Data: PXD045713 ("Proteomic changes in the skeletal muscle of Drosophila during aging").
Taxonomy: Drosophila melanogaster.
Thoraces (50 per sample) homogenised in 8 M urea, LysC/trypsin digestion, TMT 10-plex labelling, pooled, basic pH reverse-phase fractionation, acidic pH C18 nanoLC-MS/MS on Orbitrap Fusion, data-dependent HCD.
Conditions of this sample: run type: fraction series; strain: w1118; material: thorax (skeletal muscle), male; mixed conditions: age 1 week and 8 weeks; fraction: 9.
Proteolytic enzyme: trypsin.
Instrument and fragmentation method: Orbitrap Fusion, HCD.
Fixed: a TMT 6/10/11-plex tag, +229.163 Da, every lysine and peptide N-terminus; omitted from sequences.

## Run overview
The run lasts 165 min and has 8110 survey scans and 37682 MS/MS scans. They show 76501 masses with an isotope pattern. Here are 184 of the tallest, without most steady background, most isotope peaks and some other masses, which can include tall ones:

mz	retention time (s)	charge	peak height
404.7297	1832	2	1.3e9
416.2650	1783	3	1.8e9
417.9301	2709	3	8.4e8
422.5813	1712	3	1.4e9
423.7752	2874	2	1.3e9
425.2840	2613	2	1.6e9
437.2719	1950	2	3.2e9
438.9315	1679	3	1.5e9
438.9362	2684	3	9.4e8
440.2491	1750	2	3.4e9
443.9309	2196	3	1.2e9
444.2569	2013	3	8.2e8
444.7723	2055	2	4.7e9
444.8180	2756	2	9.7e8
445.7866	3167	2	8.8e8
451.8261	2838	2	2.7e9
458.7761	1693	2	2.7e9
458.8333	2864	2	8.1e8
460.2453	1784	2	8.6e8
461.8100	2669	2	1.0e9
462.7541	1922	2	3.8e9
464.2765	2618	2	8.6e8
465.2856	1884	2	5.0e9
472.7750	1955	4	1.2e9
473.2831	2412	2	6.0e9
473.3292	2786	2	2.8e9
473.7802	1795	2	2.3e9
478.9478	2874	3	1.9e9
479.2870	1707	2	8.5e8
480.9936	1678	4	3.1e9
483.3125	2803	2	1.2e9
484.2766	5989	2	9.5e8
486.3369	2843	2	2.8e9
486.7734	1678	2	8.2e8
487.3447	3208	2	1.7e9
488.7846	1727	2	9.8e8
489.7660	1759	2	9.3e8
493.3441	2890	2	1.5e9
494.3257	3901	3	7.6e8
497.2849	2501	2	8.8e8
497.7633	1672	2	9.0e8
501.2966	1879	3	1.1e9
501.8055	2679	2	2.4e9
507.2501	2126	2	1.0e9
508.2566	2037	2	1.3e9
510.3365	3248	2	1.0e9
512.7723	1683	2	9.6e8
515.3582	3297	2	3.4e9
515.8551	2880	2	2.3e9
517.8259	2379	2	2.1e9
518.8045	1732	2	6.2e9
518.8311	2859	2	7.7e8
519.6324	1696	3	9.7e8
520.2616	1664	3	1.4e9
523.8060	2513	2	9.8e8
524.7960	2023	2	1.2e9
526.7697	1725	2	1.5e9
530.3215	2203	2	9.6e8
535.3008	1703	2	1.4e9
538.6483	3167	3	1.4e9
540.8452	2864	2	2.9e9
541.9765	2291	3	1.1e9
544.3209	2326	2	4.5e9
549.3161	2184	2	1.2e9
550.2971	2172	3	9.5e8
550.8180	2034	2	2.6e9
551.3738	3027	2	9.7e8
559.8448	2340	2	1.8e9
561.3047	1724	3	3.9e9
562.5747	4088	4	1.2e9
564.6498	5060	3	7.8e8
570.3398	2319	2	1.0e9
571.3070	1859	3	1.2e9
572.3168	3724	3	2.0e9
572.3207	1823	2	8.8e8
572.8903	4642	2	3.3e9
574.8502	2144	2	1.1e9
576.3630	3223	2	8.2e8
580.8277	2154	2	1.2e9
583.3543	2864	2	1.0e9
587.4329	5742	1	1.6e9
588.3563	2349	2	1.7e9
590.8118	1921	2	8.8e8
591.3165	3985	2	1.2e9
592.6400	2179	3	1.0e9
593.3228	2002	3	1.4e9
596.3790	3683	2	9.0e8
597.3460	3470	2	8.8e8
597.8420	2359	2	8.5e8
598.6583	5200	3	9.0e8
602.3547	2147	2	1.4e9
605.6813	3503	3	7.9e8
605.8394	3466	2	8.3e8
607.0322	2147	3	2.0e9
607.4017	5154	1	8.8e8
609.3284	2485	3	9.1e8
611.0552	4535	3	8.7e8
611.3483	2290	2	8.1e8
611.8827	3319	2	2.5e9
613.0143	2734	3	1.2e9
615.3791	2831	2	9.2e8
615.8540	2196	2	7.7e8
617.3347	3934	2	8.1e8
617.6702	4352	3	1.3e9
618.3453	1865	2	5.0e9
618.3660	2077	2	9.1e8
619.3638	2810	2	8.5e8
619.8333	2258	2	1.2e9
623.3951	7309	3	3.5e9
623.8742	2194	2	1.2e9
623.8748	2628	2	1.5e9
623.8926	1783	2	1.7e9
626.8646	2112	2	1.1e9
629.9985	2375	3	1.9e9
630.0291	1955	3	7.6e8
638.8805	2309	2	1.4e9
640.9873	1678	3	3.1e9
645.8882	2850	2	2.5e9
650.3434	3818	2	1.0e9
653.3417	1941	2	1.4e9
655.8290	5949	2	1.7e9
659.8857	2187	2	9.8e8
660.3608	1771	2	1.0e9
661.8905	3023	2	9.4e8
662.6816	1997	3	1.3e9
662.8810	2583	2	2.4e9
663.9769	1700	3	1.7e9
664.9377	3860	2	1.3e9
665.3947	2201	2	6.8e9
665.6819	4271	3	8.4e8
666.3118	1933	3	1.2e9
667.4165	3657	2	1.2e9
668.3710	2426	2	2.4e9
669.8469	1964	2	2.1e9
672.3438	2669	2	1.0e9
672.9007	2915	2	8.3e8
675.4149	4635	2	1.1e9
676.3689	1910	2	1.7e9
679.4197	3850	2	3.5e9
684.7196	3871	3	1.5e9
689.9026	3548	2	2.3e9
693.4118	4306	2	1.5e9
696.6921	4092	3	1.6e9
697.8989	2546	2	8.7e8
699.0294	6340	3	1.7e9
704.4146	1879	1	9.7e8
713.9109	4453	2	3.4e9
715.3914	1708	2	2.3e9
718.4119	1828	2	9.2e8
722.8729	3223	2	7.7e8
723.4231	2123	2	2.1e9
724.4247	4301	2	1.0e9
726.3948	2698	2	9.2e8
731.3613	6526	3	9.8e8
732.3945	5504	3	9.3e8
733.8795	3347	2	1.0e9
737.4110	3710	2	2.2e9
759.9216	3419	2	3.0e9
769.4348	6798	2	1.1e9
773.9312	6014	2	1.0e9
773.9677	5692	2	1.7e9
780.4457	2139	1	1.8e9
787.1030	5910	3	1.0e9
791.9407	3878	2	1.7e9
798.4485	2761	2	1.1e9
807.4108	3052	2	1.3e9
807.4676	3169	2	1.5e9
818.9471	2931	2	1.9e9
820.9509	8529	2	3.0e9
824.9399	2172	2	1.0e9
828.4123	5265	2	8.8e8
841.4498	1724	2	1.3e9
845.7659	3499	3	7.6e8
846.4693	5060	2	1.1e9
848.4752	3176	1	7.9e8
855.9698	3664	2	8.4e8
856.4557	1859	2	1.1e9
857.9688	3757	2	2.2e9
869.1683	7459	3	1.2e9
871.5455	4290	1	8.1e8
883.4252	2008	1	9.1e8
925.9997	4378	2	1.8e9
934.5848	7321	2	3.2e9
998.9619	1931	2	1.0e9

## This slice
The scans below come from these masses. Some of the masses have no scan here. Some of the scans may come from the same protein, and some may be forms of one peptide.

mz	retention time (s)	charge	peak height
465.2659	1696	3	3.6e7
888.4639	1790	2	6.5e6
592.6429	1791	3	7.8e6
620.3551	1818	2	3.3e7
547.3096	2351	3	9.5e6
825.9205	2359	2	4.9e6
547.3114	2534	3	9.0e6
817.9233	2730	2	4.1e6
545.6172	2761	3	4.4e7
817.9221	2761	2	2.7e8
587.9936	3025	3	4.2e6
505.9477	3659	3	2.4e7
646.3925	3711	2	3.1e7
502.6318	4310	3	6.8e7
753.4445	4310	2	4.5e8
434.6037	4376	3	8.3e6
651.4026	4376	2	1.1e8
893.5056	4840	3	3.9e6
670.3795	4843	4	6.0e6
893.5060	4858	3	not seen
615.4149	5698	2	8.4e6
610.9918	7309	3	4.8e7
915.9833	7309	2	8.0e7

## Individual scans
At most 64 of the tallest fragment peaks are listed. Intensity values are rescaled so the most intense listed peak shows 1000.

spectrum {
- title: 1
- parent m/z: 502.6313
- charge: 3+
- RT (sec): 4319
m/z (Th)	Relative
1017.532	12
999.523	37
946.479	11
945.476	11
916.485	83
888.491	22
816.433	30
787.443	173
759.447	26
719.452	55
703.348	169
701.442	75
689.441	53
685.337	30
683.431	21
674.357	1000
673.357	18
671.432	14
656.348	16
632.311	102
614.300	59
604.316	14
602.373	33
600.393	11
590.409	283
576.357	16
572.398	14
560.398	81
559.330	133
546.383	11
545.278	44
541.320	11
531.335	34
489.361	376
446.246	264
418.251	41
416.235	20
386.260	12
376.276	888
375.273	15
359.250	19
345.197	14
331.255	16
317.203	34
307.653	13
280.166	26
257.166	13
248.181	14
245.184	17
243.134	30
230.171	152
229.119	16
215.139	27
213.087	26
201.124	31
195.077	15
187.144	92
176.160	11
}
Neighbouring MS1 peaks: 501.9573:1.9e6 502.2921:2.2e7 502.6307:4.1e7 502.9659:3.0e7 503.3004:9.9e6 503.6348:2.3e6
ID: SEIDLETIK
Estimated probability: 99%
Source protein: Annexin B10 (AnxB10, P22465)
Assigned peaks:
ion	m/z
b(4)	674.357
y(1)	376.276
y(2)	489.361
y(3)	590.409
b(2)	446.246
b(5)	787.443
tag ion	230.171
b(3)	559.330
int. TI-28	187.144
b(6)	916.485
y(4)-18	701.442
y(4)	719.452
a(2)	418.251
b(7)-18	999.523
a(3)	531.335
b(1)	317.203
int. ID-28	201.124
int. EI	243.134
int. TI	215.139
a(5)	759.447
a(6)	888.491
y(1)-17	359.250
y(2)(2+)	245.184
b(4)-18	656.348
int. ID	229.119
y(3)-18	572.398
b(7)	1017.532
b(3)-18	541.320

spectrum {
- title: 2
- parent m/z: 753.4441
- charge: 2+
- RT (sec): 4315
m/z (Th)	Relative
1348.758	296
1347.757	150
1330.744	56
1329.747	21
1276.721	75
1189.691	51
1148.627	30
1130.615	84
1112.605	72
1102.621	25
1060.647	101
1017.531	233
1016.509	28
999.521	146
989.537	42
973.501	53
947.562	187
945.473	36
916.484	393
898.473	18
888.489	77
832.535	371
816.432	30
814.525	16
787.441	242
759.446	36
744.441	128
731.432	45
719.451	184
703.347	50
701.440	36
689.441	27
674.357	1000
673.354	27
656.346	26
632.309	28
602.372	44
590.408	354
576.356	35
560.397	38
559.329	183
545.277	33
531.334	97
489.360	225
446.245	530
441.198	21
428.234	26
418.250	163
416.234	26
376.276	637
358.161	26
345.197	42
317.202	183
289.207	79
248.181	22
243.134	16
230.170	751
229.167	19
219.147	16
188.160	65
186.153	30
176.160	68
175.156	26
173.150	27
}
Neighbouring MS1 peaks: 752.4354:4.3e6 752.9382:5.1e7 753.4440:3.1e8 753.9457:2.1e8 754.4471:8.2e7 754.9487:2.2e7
The same neutral mass as scan 1, in a different charge state and at about the same time. Shared peaks include that scan's b(4), b(5), b(6), b(7), y(1), y(2), y(3) and y(4).
ID: SEIDLETIK
Estimated probability: 99%
Source protein: Annexin B10 (AnxB10, P22465)
Assigned peaks:
ion	m/z
b(4)	674.357
tag ion	230.170
y(1)	376.276
b(2)	446.245
b(6)	916.484
y(5)	832.535
y(3)	590.408
b(5)	787.441
b(7)	1017.531
y(2)	489.360
y(6)	947.562
y(4)	719.451
b(3)	559.329
b(1)	317.202
a(2)	418.250
b(7)-18	999.521
precursor-18(2+)	744.441
y(7)	1060.647
a(3)	531.334
b(8)	1130.615
a(1)	289.207
a(6)	888.489
b(8)-18	1112.605
y(8)	1189.691
a(7)	989.537
y(4)-18	701.440
a(5)	759.446
b(2)-18	428.234
int. EID	358.161
b(4)-18	656.346
a(8)	1102.621
b(6)-18	898.473
y(5)-18	814.525
int. EI	243.134

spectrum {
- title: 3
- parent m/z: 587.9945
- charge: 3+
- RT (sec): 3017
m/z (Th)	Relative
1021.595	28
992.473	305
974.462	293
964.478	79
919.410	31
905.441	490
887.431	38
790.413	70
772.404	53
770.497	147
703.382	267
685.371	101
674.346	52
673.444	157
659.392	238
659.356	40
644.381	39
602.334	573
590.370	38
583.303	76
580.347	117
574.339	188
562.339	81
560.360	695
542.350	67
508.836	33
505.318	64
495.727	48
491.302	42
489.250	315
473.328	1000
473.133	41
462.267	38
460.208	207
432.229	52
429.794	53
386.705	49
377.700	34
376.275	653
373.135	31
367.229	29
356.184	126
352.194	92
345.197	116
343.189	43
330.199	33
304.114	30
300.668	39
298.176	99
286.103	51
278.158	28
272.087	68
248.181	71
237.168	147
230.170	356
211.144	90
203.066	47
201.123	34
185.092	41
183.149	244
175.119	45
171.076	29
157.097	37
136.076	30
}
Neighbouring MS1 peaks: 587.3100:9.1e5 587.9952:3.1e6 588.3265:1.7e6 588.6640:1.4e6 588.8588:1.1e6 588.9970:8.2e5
ID: DSGITSDSPISPK
Estimated probability: 99%
Source protein: Uncharacterized protein, isoform A (CG9487, A8DYY0)
Assigned peaks:
ion	m/z
y(2)	473.328
y(3)	560.360
y(1)	376.275
b(4)	602.334
b(7)	905.441
tag ion	230.170
b(3)	489.250
b(8)	992.473
b(8)-18	974.462
b(5)	703.382
int. PI-28	183.149
a(4)	574.339
y(4)	673.444
y(5)	770.497
y(2)(2+)	237.168
b(1)	345.197
b(5)-18	685.371
int. SPI	298.176
int. PI	211.144
a(8)	964.478
b(6)	790.413
y(3)-18	542.350
b(6)-18	772.404
b(2)	432.229
int. TSD-18	286.103
int. SD	203.066
int. SP	185.092
b(7)-18	887.431
int. SP-28	157.097
int. IS	201.123
int. TSD	304.114

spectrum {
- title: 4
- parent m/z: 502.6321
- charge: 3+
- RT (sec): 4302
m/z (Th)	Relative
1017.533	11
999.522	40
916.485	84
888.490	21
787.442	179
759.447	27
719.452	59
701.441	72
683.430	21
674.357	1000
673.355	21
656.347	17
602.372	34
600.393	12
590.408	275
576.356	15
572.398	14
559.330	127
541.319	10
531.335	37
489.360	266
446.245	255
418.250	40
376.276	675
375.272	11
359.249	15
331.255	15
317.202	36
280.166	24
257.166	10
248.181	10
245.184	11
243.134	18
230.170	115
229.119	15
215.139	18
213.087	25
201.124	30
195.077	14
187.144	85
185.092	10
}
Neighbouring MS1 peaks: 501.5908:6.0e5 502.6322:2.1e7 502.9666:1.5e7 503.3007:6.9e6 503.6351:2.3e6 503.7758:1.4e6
Same neutral mass as scan 2, at another charge and at about the same time. The peaks in common include scan 2's b(4), b(5), b(6), b(7), y(1), y(2), y(3) and y(4).
ID: SEIDLETIK
Estimated probability: 99%
Source protein: Annexin B10 (AnxB10, P22465)
Assigned peaks:
ion	m/z
b(4)	674.357
y(1)	376.276
y(3)	590.408
y(2)	489.360
b(2)	446.245
b(5)	787.442
b(3)	559.330
tag ion	230.170
int. TI-28	187.144
b(6)	916.485
y(4)-18	701.441
y(4)	719.452
a(2)	418.250
b(7)-18	999.522
a(3)	531.335
b(1)	317.202
int. ID-28	201.124
a(5)	759.447
a(6)	888.490
int. TI	215.139
int. EI	243.134
b(4)-18	656.347
int. ID	229.119
y(1)-17	359.249
y(3)-18	572.398
b(7)	1017.533
y(2)(2+)	245.184
b(3)-18	541.319

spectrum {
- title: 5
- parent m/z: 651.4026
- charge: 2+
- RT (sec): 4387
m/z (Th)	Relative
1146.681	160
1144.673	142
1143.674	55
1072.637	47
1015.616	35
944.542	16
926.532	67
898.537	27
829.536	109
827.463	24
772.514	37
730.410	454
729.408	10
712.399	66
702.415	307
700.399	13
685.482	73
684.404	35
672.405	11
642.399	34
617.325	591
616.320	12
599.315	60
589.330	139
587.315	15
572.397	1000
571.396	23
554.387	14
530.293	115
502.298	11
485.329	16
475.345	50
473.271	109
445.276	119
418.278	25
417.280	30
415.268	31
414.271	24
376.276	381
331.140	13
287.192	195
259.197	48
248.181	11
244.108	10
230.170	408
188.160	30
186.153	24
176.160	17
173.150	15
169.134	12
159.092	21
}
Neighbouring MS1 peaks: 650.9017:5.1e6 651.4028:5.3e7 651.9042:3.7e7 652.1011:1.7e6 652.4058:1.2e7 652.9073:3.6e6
ID: GWGSIPVK
Estimated probability: 99%
Source protein: Uncharacterized protein, isoform L (Dmel\CG1674, H9XVM9)
Assigned peaks:
ion	m/z
y(3)	572.397
b(4)	617.325
b(5)	730.410
tag ion	230.170
y(1)	376.276
a(5)	702.415
b(1)	287.192
a(4)	589.330
a(2)	445.276
b(3)	530.293
b(2)	473.271
y(6)	829.536
y(4)	685.482
b(7)	926.532
b(5)-18	712.399
b(4)-18	599.315
y(2)	475.345
a(1)	259.197
y(5)	772.514
y(7)	1015.616
precursor-18(2+)	642.399
y(6)(2+)	415.268
a(7)	898.537
b(6)	827.463
Imm-W	159.092
y(3)-18	554.387
int. WGS	331.140
a(3)	502.298
int. WG	244.108

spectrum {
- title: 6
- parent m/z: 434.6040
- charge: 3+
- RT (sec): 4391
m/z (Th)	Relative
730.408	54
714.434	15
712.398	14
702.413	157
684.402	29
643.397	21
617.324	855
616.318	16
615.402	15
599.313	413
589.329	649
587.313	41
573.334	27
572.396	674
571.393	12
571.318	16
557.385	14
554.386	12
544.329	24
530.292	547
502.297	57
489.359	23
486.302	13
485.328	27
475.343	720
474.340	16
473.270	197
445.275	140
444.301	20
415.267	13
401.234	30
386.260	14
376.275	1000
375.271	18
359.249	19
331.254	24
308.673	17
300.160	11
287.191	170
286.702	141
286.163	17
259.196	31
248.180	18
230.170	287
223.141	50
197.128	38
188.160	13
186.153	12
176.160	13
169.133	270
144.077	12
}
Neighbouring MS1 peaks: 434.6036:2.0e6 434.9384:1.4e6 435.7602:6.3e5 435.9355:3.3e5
The same neutral mass as scan 5, in a different charge state and at about the same time. Recurring here: scan 5's b(2), b(3), b(4), b(5), y(1), y(2), y(3) and y(6)(2+).
ID: GWGSIPVK
Estimated probability: 99%
Source protein: Uncharacterized protein, isoform L (Dmel\CG1674, H9XVM9)
Assigned peaks:
ion	m/z
y(1)	376.275
b(4)	617.324
y(2)	475.343
y(3)	572.396
a(4)	589.329
b(3)	530.292
b(4)-18	599.313
tag ion	230.170
int. PV-28	169.133
b(2)	473.270
b(1)	287.191
a(5)	702.413
y(3)(2+)	286.702
a(2)	445.275
a(3)	502.297
b(5)	730.408
int. PV	197.128
a(1)	259.196
y(1)-17	359.249
b(5)-18	712.398
y(6)(2+)	415.267
y(3)-18	554.386

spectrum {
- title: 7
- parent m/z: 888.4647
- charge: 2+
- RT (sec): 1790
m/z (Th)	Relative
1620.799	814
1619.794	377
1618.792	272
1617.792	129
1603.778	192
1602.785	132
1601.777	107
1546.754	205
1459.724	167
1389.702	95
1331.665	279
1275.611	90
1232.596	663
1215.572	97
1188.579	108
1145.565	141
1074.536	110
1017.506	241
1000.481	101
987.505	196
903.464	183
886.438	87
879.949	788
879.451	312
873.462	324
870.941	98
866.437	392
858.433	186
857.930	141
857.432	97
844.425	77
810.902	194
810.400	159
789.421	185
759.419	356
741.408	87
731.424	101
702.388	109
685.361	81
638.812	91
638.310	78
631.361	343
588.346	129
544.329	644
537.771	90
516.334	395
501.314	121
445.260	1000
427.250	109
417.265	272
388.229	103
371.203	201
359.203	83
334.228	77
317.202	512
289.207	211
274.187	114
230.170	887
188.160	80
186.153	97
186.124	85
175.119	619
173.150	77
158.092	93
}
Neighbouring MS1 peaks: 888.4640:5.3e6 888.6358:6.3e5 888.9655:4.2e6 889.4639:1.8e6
ID: SQVSQNNSNSLNVR
Estimated probability: 99%
Source protein: Voltage-dependent calcium channel type D subunit alpha-1 (Ca-alpha1D, Q24270)
Assigned peaks:
ion	m/z
b(2)	445.260
tag ion	230.170
precursor-17(2+)	879.949
y(11)	1232.596
b(3)	544.329
y(1)	175.119
b(1)	317.202
a(3)	516.334
b(5)	759.419
b(4)	631.361
b(6)	873.462
precursor-18(2+)	879.451
y(12)	1331.665
a(2)	417.265
y(9)	1017.506
a(1)	289.207
y(3)-17	371.203
b(7)	987.505
y(7)	789.421
y(8)	903.464
y(13)	1459.724
y(10)	1145.565
y(5)	588.346
y(4)	501.314
y(2)	274.187
b(8)	1074.536
b(2)-18	427.250
y(6)	702.388
b(9)	1188.579
y(3)	388.229
y(9)-17	1000.481
a(5)	731.424
y(11)-17	1215.572
y(1)-17	158.092
b(10)	1275.611
y(8)-17	886.438
b(5)-18	741.408
y(6)-17	685.361

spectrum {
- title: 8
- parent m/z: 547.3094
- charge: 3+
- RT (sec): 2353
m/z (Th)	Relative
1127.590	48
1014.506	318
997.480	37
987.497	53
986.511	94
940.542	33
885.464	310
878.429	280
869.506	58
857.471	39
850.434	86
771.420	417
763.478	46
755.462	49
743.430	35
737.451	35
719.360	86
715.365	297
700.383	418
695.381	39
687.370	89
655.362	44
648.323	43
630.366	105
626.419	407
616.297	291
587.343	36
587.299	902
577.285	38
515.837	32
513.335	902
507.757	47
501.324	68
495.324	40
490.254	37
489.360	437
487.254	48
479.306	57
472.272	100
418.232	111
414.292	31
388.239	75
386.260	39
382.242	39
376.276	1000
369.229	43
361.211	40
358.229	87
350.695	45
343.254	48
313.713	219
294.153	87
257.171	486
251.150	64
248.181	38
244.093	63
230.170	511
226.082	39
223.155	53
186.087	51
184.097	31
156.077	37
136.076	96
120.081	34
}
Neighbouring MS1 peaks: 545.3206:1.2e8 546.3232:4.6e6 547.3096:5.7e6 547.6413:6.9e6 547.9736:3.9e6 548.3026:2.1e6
ID: QNDLANEIHK
Estimated probability: 99%
Source protein: Uncharacterized protein, isoform L (Dmel\CG1674, H9XVM9)
Assigned peaks:
ion	m/z
y(1)	376.276
y(2)	513.335
b(3)	587.299
tag ion	230.170
y(2)(2+)	257.171
b(4)	700.383
b(5)	771.420
y(3)	626.419
b(7)	1014.506
b(6)	885.464
y(3)(2+)	313.713
b(2)	472.272
a(7)	986.511
b(1)	358.229
int. IH	251.150
int. NE	244.093
y(5)	869.506
int. IH-28	223.155
int. AN	186.087
y(4)	755.462
b(8)	1127.590
y(4)-18(2+)	369.229
y(2)-18	495.324
int. NE-18	226.082
a(6)	857.471
b(7)-17	997.480
y(4)-18	737.451
a(5)	743.430
y(6)	940.542

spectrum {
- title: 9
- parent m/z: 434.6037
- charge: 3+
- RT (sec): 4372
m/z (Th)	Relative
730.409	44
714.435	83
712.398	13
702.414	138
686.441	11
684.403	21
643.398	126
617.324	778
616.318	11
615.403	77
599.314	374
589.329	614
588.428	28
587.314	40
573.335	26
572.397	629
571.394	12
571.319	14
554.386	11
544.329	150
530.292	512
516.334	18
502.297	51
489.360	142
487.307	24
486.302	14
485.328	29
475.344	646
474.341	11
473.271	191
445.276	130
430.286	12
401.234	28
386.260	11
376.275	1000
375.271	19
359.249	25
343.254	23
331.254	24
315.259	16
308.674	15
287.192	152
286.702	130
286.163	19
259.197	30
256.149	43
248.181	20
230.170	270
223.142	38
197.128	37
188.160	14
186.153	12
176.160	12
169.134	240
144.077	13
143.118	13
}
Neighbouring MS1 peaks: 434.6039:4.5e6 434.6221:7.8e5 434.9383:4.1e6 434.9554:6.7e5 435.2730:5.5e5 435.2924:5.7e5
The same precursor as scan 6 and at about the same time. Shared peaks include scan 6's b(2), b(3), b(4), b(5), y(1), y(2), y(3) and y(3)(2+).
ID: GWGSIPVK
Estimated probability: 99%
Source protein: Uncharacterized protein, isoform L (Dmel\CG1674, H9XVM9)
Assigned peaks:
ion	m/z
y(1)	376.275
b(4)	617.324
y(2)	475.344
y(3)	572.397
a(4)	589.329
b(3)	530.292
b(4)-18	599.314
tag ion	230.170
int. PV-28	169.134
b(2)	473.271
b(1)	287.192
a(5)	702.414
y(3)(2+)	286.702
a(2)	445.276
a(3)	502.297
b(5)	730.409
int. PV	197.128
a(1)	259.197
y(1)-17	359.249
b(5)-18	712.398
y(3)-18	554.386

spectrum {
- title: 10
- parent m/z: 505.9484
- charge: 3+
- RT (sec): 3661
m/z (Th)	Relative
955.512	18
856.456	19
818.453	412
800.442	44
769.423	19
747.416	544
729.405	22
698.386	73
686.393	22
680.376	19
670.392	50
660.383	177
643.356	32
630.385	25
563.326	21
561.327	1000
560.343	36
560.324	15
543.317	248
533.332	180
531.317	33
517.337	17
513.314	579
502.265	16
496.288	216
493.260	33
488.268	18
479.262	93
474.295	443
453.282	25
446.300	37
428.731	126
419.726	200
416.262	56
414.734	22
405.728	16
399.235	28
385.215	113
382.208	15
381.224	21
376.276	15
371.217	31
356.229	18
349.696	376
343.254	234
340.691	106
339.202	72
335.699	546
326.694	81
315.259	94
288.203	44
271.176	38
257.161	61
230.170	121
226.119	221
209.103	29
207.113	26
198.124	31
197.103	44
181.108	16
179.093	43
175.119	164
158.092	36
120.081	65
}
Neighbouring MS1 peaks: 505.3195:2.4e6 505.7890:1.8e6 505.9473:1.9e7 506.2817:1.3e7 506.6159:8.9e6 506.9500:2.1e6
ID: IMSHASFPQLR
Estimated probability: 99%
Source protein: Annexin B10 (AnxB10, P22465)
Assigned peaks:
ion	m/z
b(3)	561.327
y(4)	513.314
y(6)	747.416
b(2)	474.295
y(7)	818.453
b(4)(2+)	349.696
b(3)-18	543.317
b(1)	343.254
int. PQ	226.119
y(4)-17	496.288
b(6)-18(2+)	419.726
a(3)	533.332
y(5)	660.383
y(1)	175.119
b(6)(2+)	428.731
tag ion	230.170
b(5)(2+)	385.215
b(4)-18(2+)	340.691
a(1)	315.259
b(4)	698.386
int. PQL	339.202
Imm-F	120.081
y(4)(2+)	257.161
y(3)	416.262
a(4)	670.392
y(2)	288.203
y(7)-18	800.442
y(2)-17	271.176
a(2)	446.300
y(1)-17	158.092
b(7)-18(2+)	493.260
y(5)-17	643.356
int. PQ-28	198.124
int. HA	209.103
y(3)-17	399.235
y(6)-18	729.405
b(5)	769.423
b(6)	856.456
b(4)-18	680.376
y(8)	955.512
b(7)(2+)	502.265
int. HA-28	181.108

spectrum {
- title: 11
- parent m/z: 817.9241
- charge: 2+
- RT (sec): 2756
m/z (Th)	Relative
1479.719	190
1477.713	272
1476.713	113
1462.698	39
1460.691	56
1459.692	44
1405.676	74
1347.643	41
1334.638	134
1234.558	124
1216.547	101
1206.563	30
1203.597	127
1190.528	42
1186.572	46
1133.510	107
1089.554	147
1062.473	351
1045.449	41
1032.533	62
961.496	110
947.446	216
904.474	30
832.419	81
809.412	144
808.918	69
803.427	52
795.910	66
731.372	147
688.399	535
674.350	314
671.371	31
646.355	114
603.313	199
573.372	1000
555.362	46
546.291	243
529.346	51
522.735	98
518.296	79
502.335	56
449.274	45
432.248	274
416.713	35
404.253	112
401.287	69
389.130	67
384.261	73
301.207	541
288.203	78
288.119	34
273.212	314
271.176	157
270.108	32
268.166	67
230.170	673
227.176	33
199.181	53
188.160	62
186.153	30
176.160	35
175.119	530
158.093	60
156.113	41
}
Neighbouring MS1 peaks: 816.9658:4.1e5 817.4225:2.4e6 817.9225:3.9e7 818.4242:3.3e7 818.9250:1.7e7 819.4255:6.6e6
ID: AMNGAGTDDATLIR
Estimated probability: 99%
Source protein: Annexin B10 (AnxB10, P22465)
Assigned peaks:
ion	m/z
y(5)	573.372
tag ion	230.170
b(1)	301.207
y(6)	688.399
y(1)	175.119
b(9)	1062.473
b(5)	674.350
a(1)	273.212
b(2)	432.248
b(3)	546.291
b(8)	947.446
b(4)	603.313
y(2)-17	271.176
b(6)	731.372
y(11)	1089.554
precursor-17(2+)	809.412
y(13)	1334.638
y(12)	1203.597
b(11)	1234.558
a(5)	646.355
a(2)	404.253
y(9)	961.496
b(10)	1133.510
b(11)-18	1216.547
b(7)	832.419
a(3)	518.296
y(2)	288.203
y(3)-17	384.261
precursor-18(2+)	808.918
y(3)	401.287
int. GTDD	389.130
y(10)	1032.533
y(1)-17	158.093
y(4)	502.335
int. LI-28	199.181
y(7)	803.427
y(5)-18	555.362
y(12)-17	1186.572
b(9)-17	1045.449
b(12)	1347.643
int. DAT	288.119
int. LI	227.176
int. DAT-18	270.108
y(6)-17	671.371
y(8)	904.474
a(11)	1206.563

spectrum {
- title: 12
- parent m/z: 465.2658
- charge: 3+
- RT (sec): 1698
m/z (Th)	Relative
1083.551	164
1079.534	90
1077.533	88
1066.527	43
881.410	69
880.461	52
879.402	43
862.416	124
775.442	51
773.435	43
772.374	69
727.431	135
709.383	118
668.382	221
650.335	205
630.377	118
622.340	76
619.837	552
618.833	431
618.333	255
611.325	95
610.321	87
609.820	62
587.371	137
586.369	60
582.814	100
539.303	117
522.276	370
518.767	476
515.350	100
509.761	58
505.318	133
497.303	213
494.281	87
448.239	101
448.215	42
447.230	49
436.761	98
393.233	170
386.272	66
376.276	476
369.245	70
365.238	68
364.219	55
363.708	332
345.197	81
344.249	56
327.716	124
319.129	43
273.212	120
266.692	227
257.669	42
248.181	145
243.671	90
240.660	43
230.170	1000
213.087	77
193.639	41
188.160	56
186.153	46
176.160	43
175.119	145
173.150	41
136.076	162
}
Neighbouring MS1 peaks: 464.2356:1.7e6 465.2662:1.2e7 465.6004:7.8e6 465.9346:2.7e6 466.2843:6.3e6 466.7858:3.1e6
ID: YEQPDRK
Estimated probability: 85%
Source protein: Uncharacterized protein, isoform L (Dmel\CG1674, H9XVM9)
Assigned peaks:
ion	m/z
tag ion	230.170
y(1)	376.276
b(2)	522.276
y(2)(2+)	266.692
b(3)	650.335
b(1)	393.233
Imm-Y	136.076
y(4)-17	727.431
b(5)	862.416
y(3)-17	630.377
y(2)-17	515.350
y(5)(2+)	436.761
a(2)	494.281
a(3)	622.340
a(1)	365.238
b(6)(2+)	509.761
y(4)-17(2+)	364.219

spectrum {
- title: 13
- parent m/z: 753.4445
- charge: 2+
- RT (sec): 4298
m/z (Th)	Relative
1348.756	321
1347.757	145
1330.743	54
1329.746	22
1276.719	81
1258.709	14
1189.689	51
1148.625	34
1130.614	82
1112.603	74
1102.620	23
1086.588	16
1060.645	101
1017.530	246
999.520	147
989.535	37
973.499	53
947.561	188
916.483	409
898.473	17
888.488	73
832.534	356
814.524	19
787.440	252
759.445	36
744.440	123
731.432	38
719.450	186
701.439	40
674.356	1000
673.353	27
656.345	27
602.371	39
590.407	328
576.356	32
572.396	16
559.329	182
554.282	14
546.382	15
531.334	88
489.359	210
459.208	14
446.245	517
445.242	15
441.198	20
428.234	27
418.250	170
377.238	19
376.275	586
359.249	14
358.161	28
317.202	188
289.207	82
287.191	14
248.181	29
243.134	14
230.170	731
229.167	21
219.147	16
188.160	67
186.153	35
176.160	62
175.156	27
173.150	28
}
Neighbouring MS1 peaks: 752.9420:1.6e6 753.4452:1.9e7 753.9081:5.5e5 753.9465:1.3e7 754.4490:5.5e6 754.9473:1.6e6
Same neutral mass as scan 4, at another charge and at about the same time. Recurring here: scan 4's b(4), b(5), b(6), b(7), y(1), y(2), y(3) and y(4).
ID: SEIDLETIK
Estimated probability: 99%
Source protein: Annexin B10 (AnxB10, P22465)
Assigned peaks:
ion	m/z
b(4)	674.356
tag ion	230.170
y(1)	376.275
b(2)	446.245
b(6)	916.483
y(5)	832.534
y(3)	590.407
b(5)	787.440
b(7)	1017.530
y(2)	489.359
b(1)	317.202
y(6)	947.561
y(4)	719.450
b(3)	559.329
a(2)	418.250
b(7)-18	999.520
precursor-18(2+)	744.440
y(7)	1060.645
a(3)	531.334
b(8)	1130.614
a(1)	289.207
b(8)-18	1112.603
a(6)	888.488
y(8)	1189.689
y(4)-18	701.439
a(7)	989.535
a(5)	759.445
int. EID	358.161
b(2)-18	428.234
b(4)-18	656.345
a(8)	1102.620
y(5)-18	814.524
b(6)-18	898.473
y(3)-18	572.396
int. DLET	459.208
int. EI	243.134
y(1)-17	359.249

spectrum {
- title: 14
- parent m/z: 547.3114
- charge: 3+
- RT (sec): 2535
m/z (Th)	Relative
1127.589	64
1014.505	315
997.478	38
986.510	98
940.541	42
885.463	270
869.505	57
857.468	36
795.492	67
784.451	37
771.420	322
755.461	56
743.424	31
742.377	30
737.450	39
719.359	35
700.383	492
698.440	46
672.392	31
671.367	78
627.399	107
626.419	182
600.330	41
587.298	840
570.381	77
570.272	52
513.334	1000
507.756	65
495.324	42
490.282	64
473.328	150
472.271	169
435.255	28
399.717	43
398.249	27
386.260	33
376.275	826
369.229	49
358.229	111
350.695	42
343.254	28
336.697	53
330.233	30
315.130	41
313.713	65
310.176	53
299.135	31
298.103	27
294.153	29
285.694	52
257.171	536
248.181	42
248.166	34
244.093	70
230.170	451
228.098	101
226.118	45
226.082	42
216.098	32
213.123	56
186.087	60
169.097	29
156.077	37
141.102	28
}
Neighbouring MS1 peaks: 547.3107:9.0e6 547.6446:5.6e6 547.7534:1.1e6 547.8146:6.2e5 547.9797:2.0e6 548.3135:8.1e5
The same precursor as scan 8, but 3 min later. Shared peaks include scan 8's y(1), y(2), y(2)(2+), y(3), y(3)(2+), y(4), y(5) and y(6).
ID: QNDLANEIHK
Estimated probability: 99%
Source protein: Uncharacterized protein, isoform L (Dmel\CG1674, H9XVM9)
Assigned peaks:
ion	m/z
y(2)	513.334
b(3)	587.298
y(1)	376.275
y(2)(2+)	257.171
b(4)	700.383
tag ion	230.170
b(5)	771.420
b(7)	1014.505
b(6)	885.463
y(3)	626.419
b(2)	472.271
b(1)	358.229
a(7)	986.510
int. NE	244.093
y(3)(2+)	313.713
b(8)	1127.589
int. AN	186.087
y(5)	869.505
y(4)	755.461
b(3)-17	570.272
y(4)-18(2+)	369.229
int. NE-18	226.082
y(2)-18	495.324
y(6)	940.541
int. ANE	315.130
y(4)-18	737.450
b(7)-17	997.478
a(6)	857.468
int. NE-28	216.098
a(5)	743.424
a(4)	672.392
a(1)	330.233
y(5)(2+)	435.255

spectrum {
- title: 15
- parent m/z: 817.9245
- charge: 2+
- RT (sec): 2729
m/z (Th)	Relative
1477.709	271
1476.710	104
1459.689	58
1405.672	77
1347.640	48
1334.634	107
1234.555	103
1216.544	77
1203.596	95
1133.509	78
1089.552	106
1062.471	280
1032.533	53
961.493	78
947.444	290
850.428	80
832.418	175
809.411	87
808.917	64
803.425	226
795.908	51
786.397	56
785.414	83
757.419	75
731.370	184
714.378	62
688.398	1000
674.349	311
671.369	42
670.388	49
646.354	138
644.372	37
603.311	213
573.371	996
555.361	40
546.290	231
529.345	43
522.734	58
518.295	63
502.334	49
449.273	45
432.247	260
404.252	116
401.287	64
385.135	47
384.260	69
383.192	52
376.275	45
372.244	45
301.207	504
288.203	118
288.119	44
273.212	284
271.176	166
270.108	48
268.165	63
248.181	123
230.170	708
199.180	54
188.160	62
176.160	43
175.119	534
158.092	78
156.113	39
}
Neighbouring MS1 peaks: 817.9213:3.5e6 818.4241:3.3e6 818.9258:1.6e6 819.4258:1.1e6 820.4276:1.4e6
Same precursor as scan 11 and at about the same time. Shared peaks include that scan's y(5), y(6), y(7), y(9), y(10), y(11), y(12) and y(13).
ID: AMNGAGTDDATLIR
Estimated probability: 99%
Source protein: Annexin B10 (AnxB10, P22465)
Assigned peaks:
ion	m/z
y(6)	688.398
y(5)	573.371
tag ion	230.170
y(1)	175.119
b(1)	301.207
b(5)	674.349
b(8)	947.444
a(1)	273.212
b(9)	1062.471
b(2)	432.247
b(3)	546.290
y(7)	803.425
b(4)	603.311
b(6)	731.370
b(7)	832.418
y(2)-17	271.176
a(5)	646.354
y(2)	288.203
a(2)	404.252
y(13)	1334.634
y(11)	1089.552
b(11)	1234.555
y(12)	1203.596
precursor-17(2+)	809.411
y(7)-18	785.414
b(10)	1133.509
y(9)	961.493
y(1)-17	158.092
b(11)-18	1216.544
y(3)-17	384.260
y(3)	401.287
precursor-18(2+)	808.917
a(3)	518.295
y(7)-17	786.397
y(10)	1032.533
y(4)	502.334
y(6)-18	670.388
int. DAT-18	270.108
b(12)	1347.640
int. DAT	288.119
y(6)-17	671.369
y(5)-18	555.361

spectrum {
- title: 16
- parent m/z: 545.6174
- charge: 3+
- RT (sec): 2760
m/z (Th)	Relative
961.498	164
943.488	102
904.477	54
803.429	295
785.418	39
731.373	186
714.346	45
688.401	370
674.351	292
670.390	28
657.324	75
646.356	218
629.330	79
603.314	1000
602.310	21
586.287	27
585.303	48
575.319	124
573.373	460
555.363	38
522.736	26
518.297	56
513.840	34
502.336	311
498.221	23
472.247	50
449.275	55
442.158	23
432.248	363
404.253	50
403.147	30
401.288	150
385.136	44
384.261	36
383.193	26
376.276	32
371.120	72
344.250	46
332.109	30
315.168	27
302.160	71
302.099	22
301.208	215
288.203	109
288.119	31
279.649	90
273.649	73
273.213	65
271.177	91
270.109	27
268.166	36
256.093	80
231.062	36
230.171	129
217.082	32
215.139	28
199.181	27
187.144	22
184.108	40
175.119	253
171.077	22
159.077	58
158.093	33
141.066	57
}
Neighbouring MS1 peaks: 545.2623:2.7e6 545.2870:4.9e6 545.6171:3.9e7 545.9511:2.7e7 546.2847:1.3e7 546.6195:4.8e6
The same neutral mass as scan 11, at another charge and at about the same time. Recurring here: scan 11's y(2), y(3), y(4), y(5), y(6), y(7), y(8) and y(9).
ID: AMNGAGTDDATLIR
Estimated probability: 99%
Source protein: Annexin B10 (AnxB10, P22465)
Assigned peaks:
ion	m/z
b(4)	603.314
y(5)	573.373
y(6)	688.401
b(2)	432.248
y(4)	502.336
y(7)	803.429
b(5)	674.351
y(1)	175.119
a(5)	646.356
b(1)	301.208
b(6)	731.373
y(9)	961.498
y(3)	401.288
tag ion	230.171
a(4)	575.319
y(2)	288.203
y(9)-18	943.488
y(2)-17	271.177
b(5)-17	657.324
a(1)	273.213
int. GT	159.077
int. GT-18	141.066
a(3)	518.297
y(8)	904.477
a(2)	404.253
y(9)-18(2+)	472.247
b(4)-18	585.303
b(6)-17	714.346
y(7)-18	785.418
y(5)-18	555.363
y(3)-17	384.261
int. DD	231.062
y(1)-17	158.093
int. TD	217.082
int. DAT	288.119
int. TDD	332.109
int. TDDA	403.147
y(6)-18	670.390
int. TL	215.139
int. DAT-18	270.109
b(4)-17	586.287
int. TL-28	187.144
int. DDA	302.099

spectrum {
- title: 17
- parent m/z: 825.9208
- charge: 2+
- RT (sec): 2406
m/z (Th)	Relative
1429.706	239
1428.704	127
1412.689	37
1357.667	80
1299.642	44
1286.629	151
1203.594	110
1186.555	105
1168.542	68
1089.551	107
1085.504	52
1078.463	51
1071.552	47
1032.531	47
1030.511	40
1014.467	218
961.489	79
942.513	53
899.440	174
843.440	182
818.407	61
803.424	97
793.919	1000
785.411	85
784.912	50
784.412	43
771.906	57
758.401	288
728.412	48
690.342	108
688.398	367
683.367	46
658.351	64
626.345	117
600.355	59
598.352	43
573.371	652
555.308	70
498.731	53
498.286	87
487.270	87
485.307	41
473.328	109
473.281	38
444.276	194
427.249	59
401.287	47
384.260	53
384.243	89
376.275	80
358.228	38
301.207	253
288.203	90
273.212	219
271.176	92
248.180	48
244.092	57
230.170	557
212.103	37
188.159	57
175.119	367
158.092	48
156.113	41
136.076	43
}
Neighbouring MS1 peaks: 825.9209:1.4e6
Compared with scan 15, the neutral mass is about 15.99 Da heavier. The peaks in common include scan 15's y(3), y(5), y(6), y(7), y(9), y(10), y(11) and y(12). Moved by the same mass: that scan's b(5) to 690.342, b(9) to 1078.463.
ID: AM(+15.99)NGAGTDDATLIR
Estimated probability: 99%
Source protein: Annexin B10 (AnxB10, P22465)
Assigned peaks:
ion	m/z
precursor-64(2+)	793.919
y(5)	573.371
tag ion	230.170
y(1)	175.119
y(6)	688.398
b(1)	301.207
a(1)	273.212
b(9)-64	1014.467
b(8)-64	899.440
y(13)-64	1286.629
b(5)-64	626.345
y(12)	1203.594
b(5)	690.342
y(11)	1089.551
b(11)-64	1186.555
y(7)	803.424
y(2)-17	271.176
y(2)	288.203
b(2)-64	384.243
b(3)-64	498.286
y(7)-18	785.411
y(9)	961.489
b(4)-64	555.308
y(3)-17	384.260
b(10)-64	1085.504
b(9)	1078.463
y(1)-17	158.092
y(3)	401.287
y(10)	1032.531
b(6)-64	683.367
b(12)-64	1299.642
b(7)-64	784.412
y(4)-17	485.307

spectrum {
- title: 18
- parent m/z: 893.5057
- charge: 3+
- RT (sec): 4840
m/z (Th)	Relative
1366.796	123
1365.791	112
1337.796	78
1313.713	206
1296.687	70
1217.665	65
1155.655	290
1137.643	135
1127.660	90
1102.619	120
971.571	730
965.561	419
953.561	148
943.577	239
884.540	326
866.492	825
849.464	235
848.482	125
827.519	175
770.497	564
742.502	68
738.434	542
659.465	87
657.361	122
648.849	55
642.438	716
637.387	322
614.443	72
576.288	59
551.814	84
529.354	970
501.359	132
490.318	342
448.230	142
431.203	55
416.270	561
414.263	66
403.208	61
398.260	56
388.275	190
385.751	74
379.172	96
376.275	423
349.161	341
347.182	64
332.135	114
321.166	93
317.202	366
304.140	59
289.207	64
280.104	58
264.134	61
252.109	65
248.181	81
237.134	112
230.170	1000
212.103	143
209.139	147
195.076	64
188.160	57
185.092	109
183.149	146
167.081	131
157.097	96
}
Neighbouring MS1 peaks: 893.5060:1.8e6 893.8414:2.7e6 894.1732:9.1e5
ID: SVLLQGGSPSPLPNHVQTFNK
Estimated probability: 99%
Source protein: Uncharacterized protein, isoform L (Dmel\CG1674, H9XVM9)
Assigned peaks:
ion	m/z
tag ion	230.170
b(3)	529.354
y(5)	866.492
b(8)	971.571
b(4)	642.438
b(5)	770.497
b(2)	416.270
y(4)	738.434
y(1)	376.275
y(6)	965.561
b(1)	317.202
y(2)	490.318
int. PNH	349.161
b(7)	884.540
y(3)	637.387
b(10)	1155.655
a(8)	943.577
y(5)-17	849.464
y(9)	1313.713
a(2)	388.275
b(6)	827.519
b(8)-18	953.561
int. HV-28	209.139
int. PN	212.103
int. PNHV	448.230
b(10)-18	1137.643
a(3)	501.359
int. SP-18	167.081
y(5)-18	848.482
b(12)+i	1366.796
y(9)(2+)	657.361
y(7)	1102.619
int. HV	237.134
b(12)	1365.791
int. SP	185.092
int. SP-28	157.097
a(10)	1127.660
y(7)(2+)	551.814
a(12)	1337.796
a(4)	614.443
y(9)-17	1296.687
a(5)	742.502
int. NH	252.109
a(1)	289.207
int. PNHVQ	576.288
b(2)-18	398.260
y(9)-17(2+)	648.849

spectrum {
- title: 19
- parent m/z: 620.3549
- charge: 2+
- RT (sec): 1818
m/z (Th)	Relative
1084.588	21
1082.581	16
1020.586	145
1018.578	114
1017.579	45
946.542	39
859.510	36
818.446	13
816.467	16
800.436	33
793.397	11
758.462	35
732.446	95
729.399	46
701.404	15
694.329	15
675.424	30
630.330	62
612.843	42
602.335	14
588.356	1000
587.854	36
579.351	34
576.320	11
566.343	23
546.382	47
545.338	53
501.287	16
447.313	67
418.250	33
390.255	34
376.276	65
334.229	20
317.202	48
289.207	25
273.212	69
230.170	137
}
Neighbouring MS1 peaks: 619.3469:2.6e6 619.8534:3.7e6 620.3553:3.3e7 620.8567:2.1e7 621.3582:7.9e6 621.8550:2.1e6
ID: STM(+15.99)EVAK
Estimated probability: 90%
Source protein: Uncharacterized protein, isoform L (Dmel\CG1674, H9XVM9)
Assigned peaks:
ion	m/z
precursor-64(2+)	588.356
tag ion	230.170
y(2)	447.313
y(1)	376.276
b(4)-64	630.330
b(1)	317.202
y(3)	546.382
b(5)-64	729.399
y(6)-64	859.510
y(5)-64	758.462
a(2)	390.255
b(2)	418.250
b(6)-64	800.436
y(4)	675.424
a(1)	289.207
b(3)-64	501.287
b(4)	694.329
b(5)	793.397

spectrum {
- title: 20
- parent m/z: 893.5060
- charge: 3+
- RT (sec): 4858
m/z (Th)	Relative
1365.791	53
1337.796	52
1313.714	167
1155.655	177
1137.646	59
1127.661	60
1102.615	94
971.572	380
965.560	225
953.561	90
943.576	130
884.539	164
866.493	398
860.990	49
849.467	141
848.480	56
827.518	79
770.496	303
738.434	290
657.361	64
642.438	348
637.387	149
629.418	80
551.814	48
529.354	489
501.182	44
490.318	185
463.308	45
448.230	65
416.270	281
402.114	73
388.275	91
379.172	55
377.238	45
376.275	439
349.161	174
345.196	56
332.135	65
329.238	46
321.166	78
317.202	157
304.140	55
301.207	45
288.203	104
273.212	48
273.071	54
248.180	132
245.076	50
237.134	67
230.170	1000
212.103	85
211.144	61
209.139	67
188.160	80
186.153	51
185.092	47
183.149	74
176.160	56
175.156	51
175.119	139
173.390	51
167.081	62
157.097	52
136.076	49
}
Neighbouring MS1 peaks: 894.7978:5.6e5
Same precursor as scan 18 and at about the same time. Shared peaks include that scan's y(3), y(4), y(5), y(6), y(7), y(7)(2+), y(9) and y(9)(2+).
ID: SVLLQGGSPSPLPNHVQTFNK
Estimated probability: 99%
Source protein: Uncharacterized protein, isoform L (Dmel\CG1674, H9XVM9)
Assigned peaks:
ion	m/z
tag ion	230.170
b(3)	529.354
y(1)	376.275
y(5)	866.493
b(8)	971.572
b(4)	642.438
b(5)	770.496
y(4)	738.434
b(2)	416.270
y(6)	965.560
y(2)	490.318
b(10)	1155.655
int. PNH	349.161
y(9)	1313.714
b(7)	884.539
b(1)	317.202
y(3)	637.387
y(5)-17	849.467
a(8)	943.576
y(7)	1102.615
a(2)	388.275
b(8)-18	953.561
int. PN	212.103
b(6)	827.518
int. PL-28	183.149
int. HV	237.134
int. HV-28	209.139
int. PNHV	448.230
y(9)(2+)	657.361
int. SP-18	167.081
int. PL	211.144
a(10)	1127.661
b(10)-18	1137.646
y(5)-18	848.480
b(12)	1365.791
int. SP-28	157.097
a(12)	1337.796
y(7)(2+)	551.814
int. SP	185.092

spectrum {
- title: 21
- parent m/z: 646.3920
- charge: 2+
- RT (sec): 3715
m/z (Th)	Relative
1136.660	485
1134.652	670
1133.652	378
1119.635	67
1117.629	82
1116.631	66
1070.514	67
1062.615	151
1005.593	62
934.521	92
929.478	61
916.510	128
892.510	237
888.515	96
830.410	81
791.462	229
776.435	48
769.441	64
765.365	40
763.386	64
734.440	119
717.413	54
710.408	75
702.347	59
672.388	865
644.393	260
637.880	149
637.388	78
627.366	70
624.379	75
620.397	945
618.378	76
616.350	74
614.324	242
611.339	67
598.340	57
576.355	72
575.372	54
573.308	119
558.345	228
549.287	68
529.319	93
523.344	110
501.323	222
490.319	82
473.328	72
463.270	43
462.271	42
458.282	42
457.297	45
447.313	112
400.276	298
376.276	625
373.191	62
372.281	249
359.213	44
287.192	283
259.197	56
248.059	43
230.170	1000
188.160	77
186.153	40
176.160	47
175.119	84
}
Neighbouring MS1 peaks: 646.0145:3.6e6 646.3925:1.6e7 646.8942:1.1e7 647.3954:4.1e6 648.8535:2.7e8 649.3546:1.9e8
ID: GLTGNPFK
Estimated probability: 99%
Source protein: Dumpy, isoform Q (dpy, M9PB30)
Assigned peaks:
ion	m/z
tag ion	230.170
y(3)	620.397
b(5)	672.388
y(1)	376.276
b(2)	400.276
b(1)	287.192
a(5)	644.393
a(2)	372.281
y(6)	892.510
y(5)	791.462
b(4)	558.345
b(3)	501.323
precursor-17(2+)	637.880
b(7)	916.510
y(4)	734.440
y(2)	523.344
a(7)	888.515
precursor-18(2+)	637.388
a(3)	473.328
b(6)	769.441
y(7)	1005.593
a(1)	259.197
y(4)-17	717.413
y(4)-17(2+)	359.213
Probably mixed in: EVDEQM(+15.99)LNIQNK (3+, m/z 645.68): b(2) 458.282, y(2) 490.319, b(3) 573.308, y(3) 618.378, b(4) 702.347, b(5) 830.410

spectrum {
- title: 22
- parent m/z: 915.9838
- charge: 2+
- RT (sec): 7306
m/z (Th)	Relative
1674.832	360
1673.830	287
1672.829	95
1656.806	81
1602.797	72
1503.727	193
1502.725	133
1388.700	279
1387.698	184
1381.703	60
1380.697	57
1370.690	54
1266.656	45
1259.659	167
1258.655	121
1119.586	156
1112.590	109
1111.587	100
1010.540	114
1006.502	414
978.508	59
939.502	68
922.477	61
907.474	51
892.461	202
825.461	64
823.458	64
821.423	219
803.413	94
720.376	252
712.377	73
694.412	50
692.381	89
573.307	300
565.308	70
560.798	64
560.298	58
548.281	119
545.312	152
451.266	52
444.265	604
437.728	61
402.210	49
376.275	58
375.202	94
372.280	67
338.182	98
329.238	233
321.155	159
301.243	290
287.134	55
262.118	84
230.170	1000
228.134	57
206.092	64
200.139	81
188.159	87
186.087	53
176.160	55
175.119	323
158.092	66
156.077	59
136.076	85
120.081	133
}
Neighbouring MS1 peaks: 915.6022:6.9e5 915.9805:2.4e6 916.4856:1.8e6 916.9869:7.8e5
ID: VDEFTANLFNIYR
Estimated probability: 99%
Source protein: Glutathione synthetase (Gss2, Q86B44)
Assigned peaks:
ion	m/z
tag ion	230.170
b(2)	444.265
b(7)	1006.502
y(1)	175.119
b(3)	573.307
a(1)	301.243
y(11)+i	1388.700
b(4)	720.376
b(1)	329.238
b(5)	821.423
b(6)	892.461
y(12)+i	1503.727
y(11)	1387.698
y(10)+i	1259.659
y(2)-17	321.155
b(8)	1119.586
a(3)	545.312
y(12)	1502.725
Imm-F	120.081
y(10)	1258.655
y(4)-17	548.281
y(8)	1010.540
y(9)+i	1112.590
y(9)	1111.587
y(2)	338.182
b(5)-18	803.413
int. NLF	375.202
a(4)	692.381
Imm-Y	136.076
int. FN	262.118
int. NL-28	200.139
y(5)	712.377
y(4)	565.308
y(7)	939.502
y(1)-17	158.092
y(6)	825.461
y(7)-17	922.477
b(10)+i	1381.703
a(7)	978.508
b(10)	1380.697
int. NL	228.134
int. TAN	287.134
int. AN	186.087
y(3)	451.266
precursor-17(2+)	907.474
b(9)	1266.656

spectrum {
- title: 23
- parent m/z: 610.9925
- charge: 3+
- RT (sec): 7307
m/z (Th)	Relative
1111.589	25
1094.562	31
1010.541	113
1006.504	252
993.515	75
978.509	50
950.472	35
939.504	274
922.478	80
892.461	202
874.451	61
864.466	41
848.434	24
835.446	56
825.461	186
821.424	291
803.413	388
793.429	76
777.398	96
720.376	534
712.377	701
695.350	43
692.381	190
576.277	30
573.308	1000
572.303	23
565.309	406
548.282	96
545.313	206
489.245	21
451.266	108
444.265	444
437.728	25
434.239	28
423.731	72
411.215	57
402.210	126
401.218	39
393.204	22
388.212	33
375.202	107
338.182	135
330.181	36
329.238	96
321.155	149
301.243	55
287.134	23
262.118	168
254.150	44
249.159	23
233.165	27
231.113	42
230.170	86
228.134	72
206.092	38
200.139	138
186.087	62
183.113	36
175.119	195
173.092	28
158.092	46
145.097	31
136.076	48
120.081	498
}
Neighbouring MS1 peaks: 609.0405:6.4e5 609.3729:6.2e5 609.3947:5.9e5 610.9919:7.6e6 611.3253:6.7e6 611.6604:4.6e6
The same neutral mass as scan 22, at another charge and at about the same time. Shared peaks include scan 22's y(2), y(3), y(4), y(5), y(6), y(7), y(8) and y(9).
ID: VDEFTANLFNIYR
Estimated probability: 99%
Source protein: Glutathione synthetase (Gss2, Q86B44)
Assigned peaks:
ion	m/z
b(3)	573.308
y(5)	712.377
b(4)	720.376
Imm-F	120.081
b(2)	444.265
y(4)	565.309
b(5)-18	803.413
b(5)	821.424
y(7)	939.504
b(7)	1006.504
a(3)	545.313
b(6)	892.461
y(1)	175.119
a(4)	692.381
y(6)	825.461
int. FN	262.118
y(2)-17	321.155
int. NL-28	200.139
y(2)	338.182
y(8)	1010.541
y(3)	451.266
int. NLF	375.202
b(1)	329.238
y(4)-17	548.282
tag ion	230.170
y(7)-17	922.478
a(5)	793.429
y(8)-17	993.515
int. NL	228.134
int. AN	186.087
b(6)-18	874.451
a(1)	301.243
a(7)	978.509
Imm-Y	136.076
y(1)-17	158.092
y(5)-17	695.350
a(6)	864.466
y(9)-17	1094.562
int. TA-28	145.097
y(3)-17	434.239
int. TA	173.092
y(9)	1111.589
int. TAN	287.134
int. NLFN	489.245

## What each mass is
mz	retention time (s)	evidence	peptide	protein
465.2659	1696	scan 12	YEQPDRK	Uncharacterized protein, isoform L (H9XVM9)
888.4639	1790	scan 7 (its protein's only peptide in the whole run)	SQVSQNNSNSLNVR	Ca-alpha1D (rests on one peptide)
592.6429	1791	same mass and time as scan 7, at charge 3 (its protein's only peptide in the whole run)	SQVSQNNSNSLNVR	Ca-alpha1D (rests on one peptide)
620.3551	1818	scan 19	STM(+15.99)EVAK	Uncharacterized protein, isoform L (H9XVM9)
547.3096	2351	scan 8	QNDLANEIHK	Uncharacterized protein, isoform L (H9XVM9)
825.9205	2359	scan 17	AM(+15.99)NGAGTDDATLIR	AnxB10
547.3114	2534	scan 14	QNDLANEIHK	Uncharacterized protein, isoform L (H9XVM9)
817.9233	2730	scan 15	AMNGAGTDDATLIR	AnxB10
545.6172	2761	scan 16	AMNGAGTDDATLIR	AnxB10
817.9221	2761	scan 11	AMNGAGTDDATLIR	AnxB10
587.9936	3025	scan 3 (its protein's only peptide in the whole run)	DSGITSDSPISPK	Uncharacterized protein, isoform A (A8DYY0) (rests on one peptide)
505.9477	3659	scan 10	IMSHASFPQLR	AnxB10
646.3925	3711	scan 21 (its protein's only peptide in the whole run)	GLTGNPFK	dpy (rests on one peptide)
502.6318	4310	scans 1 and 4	SEIDLETIK	AnxB10
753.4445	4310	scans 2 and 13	SEIDLETIK	AnxB10
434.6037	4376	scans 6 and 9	GWGSIPVK	Uncharacterized protein, isoform L (H9XVM9)
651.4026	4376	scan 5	GWGSIPVK	Uncharacterized protein, isoform L (H9XVM9)
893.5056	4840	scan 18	SVLLQGGSPSPLPNHVQTFNK	Uncharacterized protein, isoform L (H9XVM9)
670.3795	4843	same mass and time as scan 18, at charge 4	SVLLQGGSPSPLPNHVQTFNK	Uncharacterized protein, isoform L (H9XVM9)
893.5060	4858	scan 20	SVLLQGGSPSPLPNHVQTFNK	Uncharacterized protein, isoform L (H9XVM9)
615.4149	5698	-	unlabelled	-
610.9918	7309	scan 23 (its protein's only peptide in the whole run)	VDEFTANLFNIYR	Gss2 (rests on one peptide)
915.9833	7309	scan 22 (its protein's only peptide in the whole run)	VDEFTANLFNIYR	Gss2 (rests on one peptide)

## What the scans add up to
- Scans 1, 2, 4, 10, 11, 13, 15, 16 and 17: 3 peptides of Annexin B10 (AnxB10, P22465). These scans cover residues 198-208, 259-272 and 278-286 of its 321 residues.
- Scans 5, 6, 8, 9, 12, 14, 18, 19 and 20: 5 peptides of Uncharacterized protein, isoform L (Dmel\CG1674, H9XVM9). These scans cover residues 127-136, 338-344, 809-815, 855-875 and 879-886 of its 905 residues.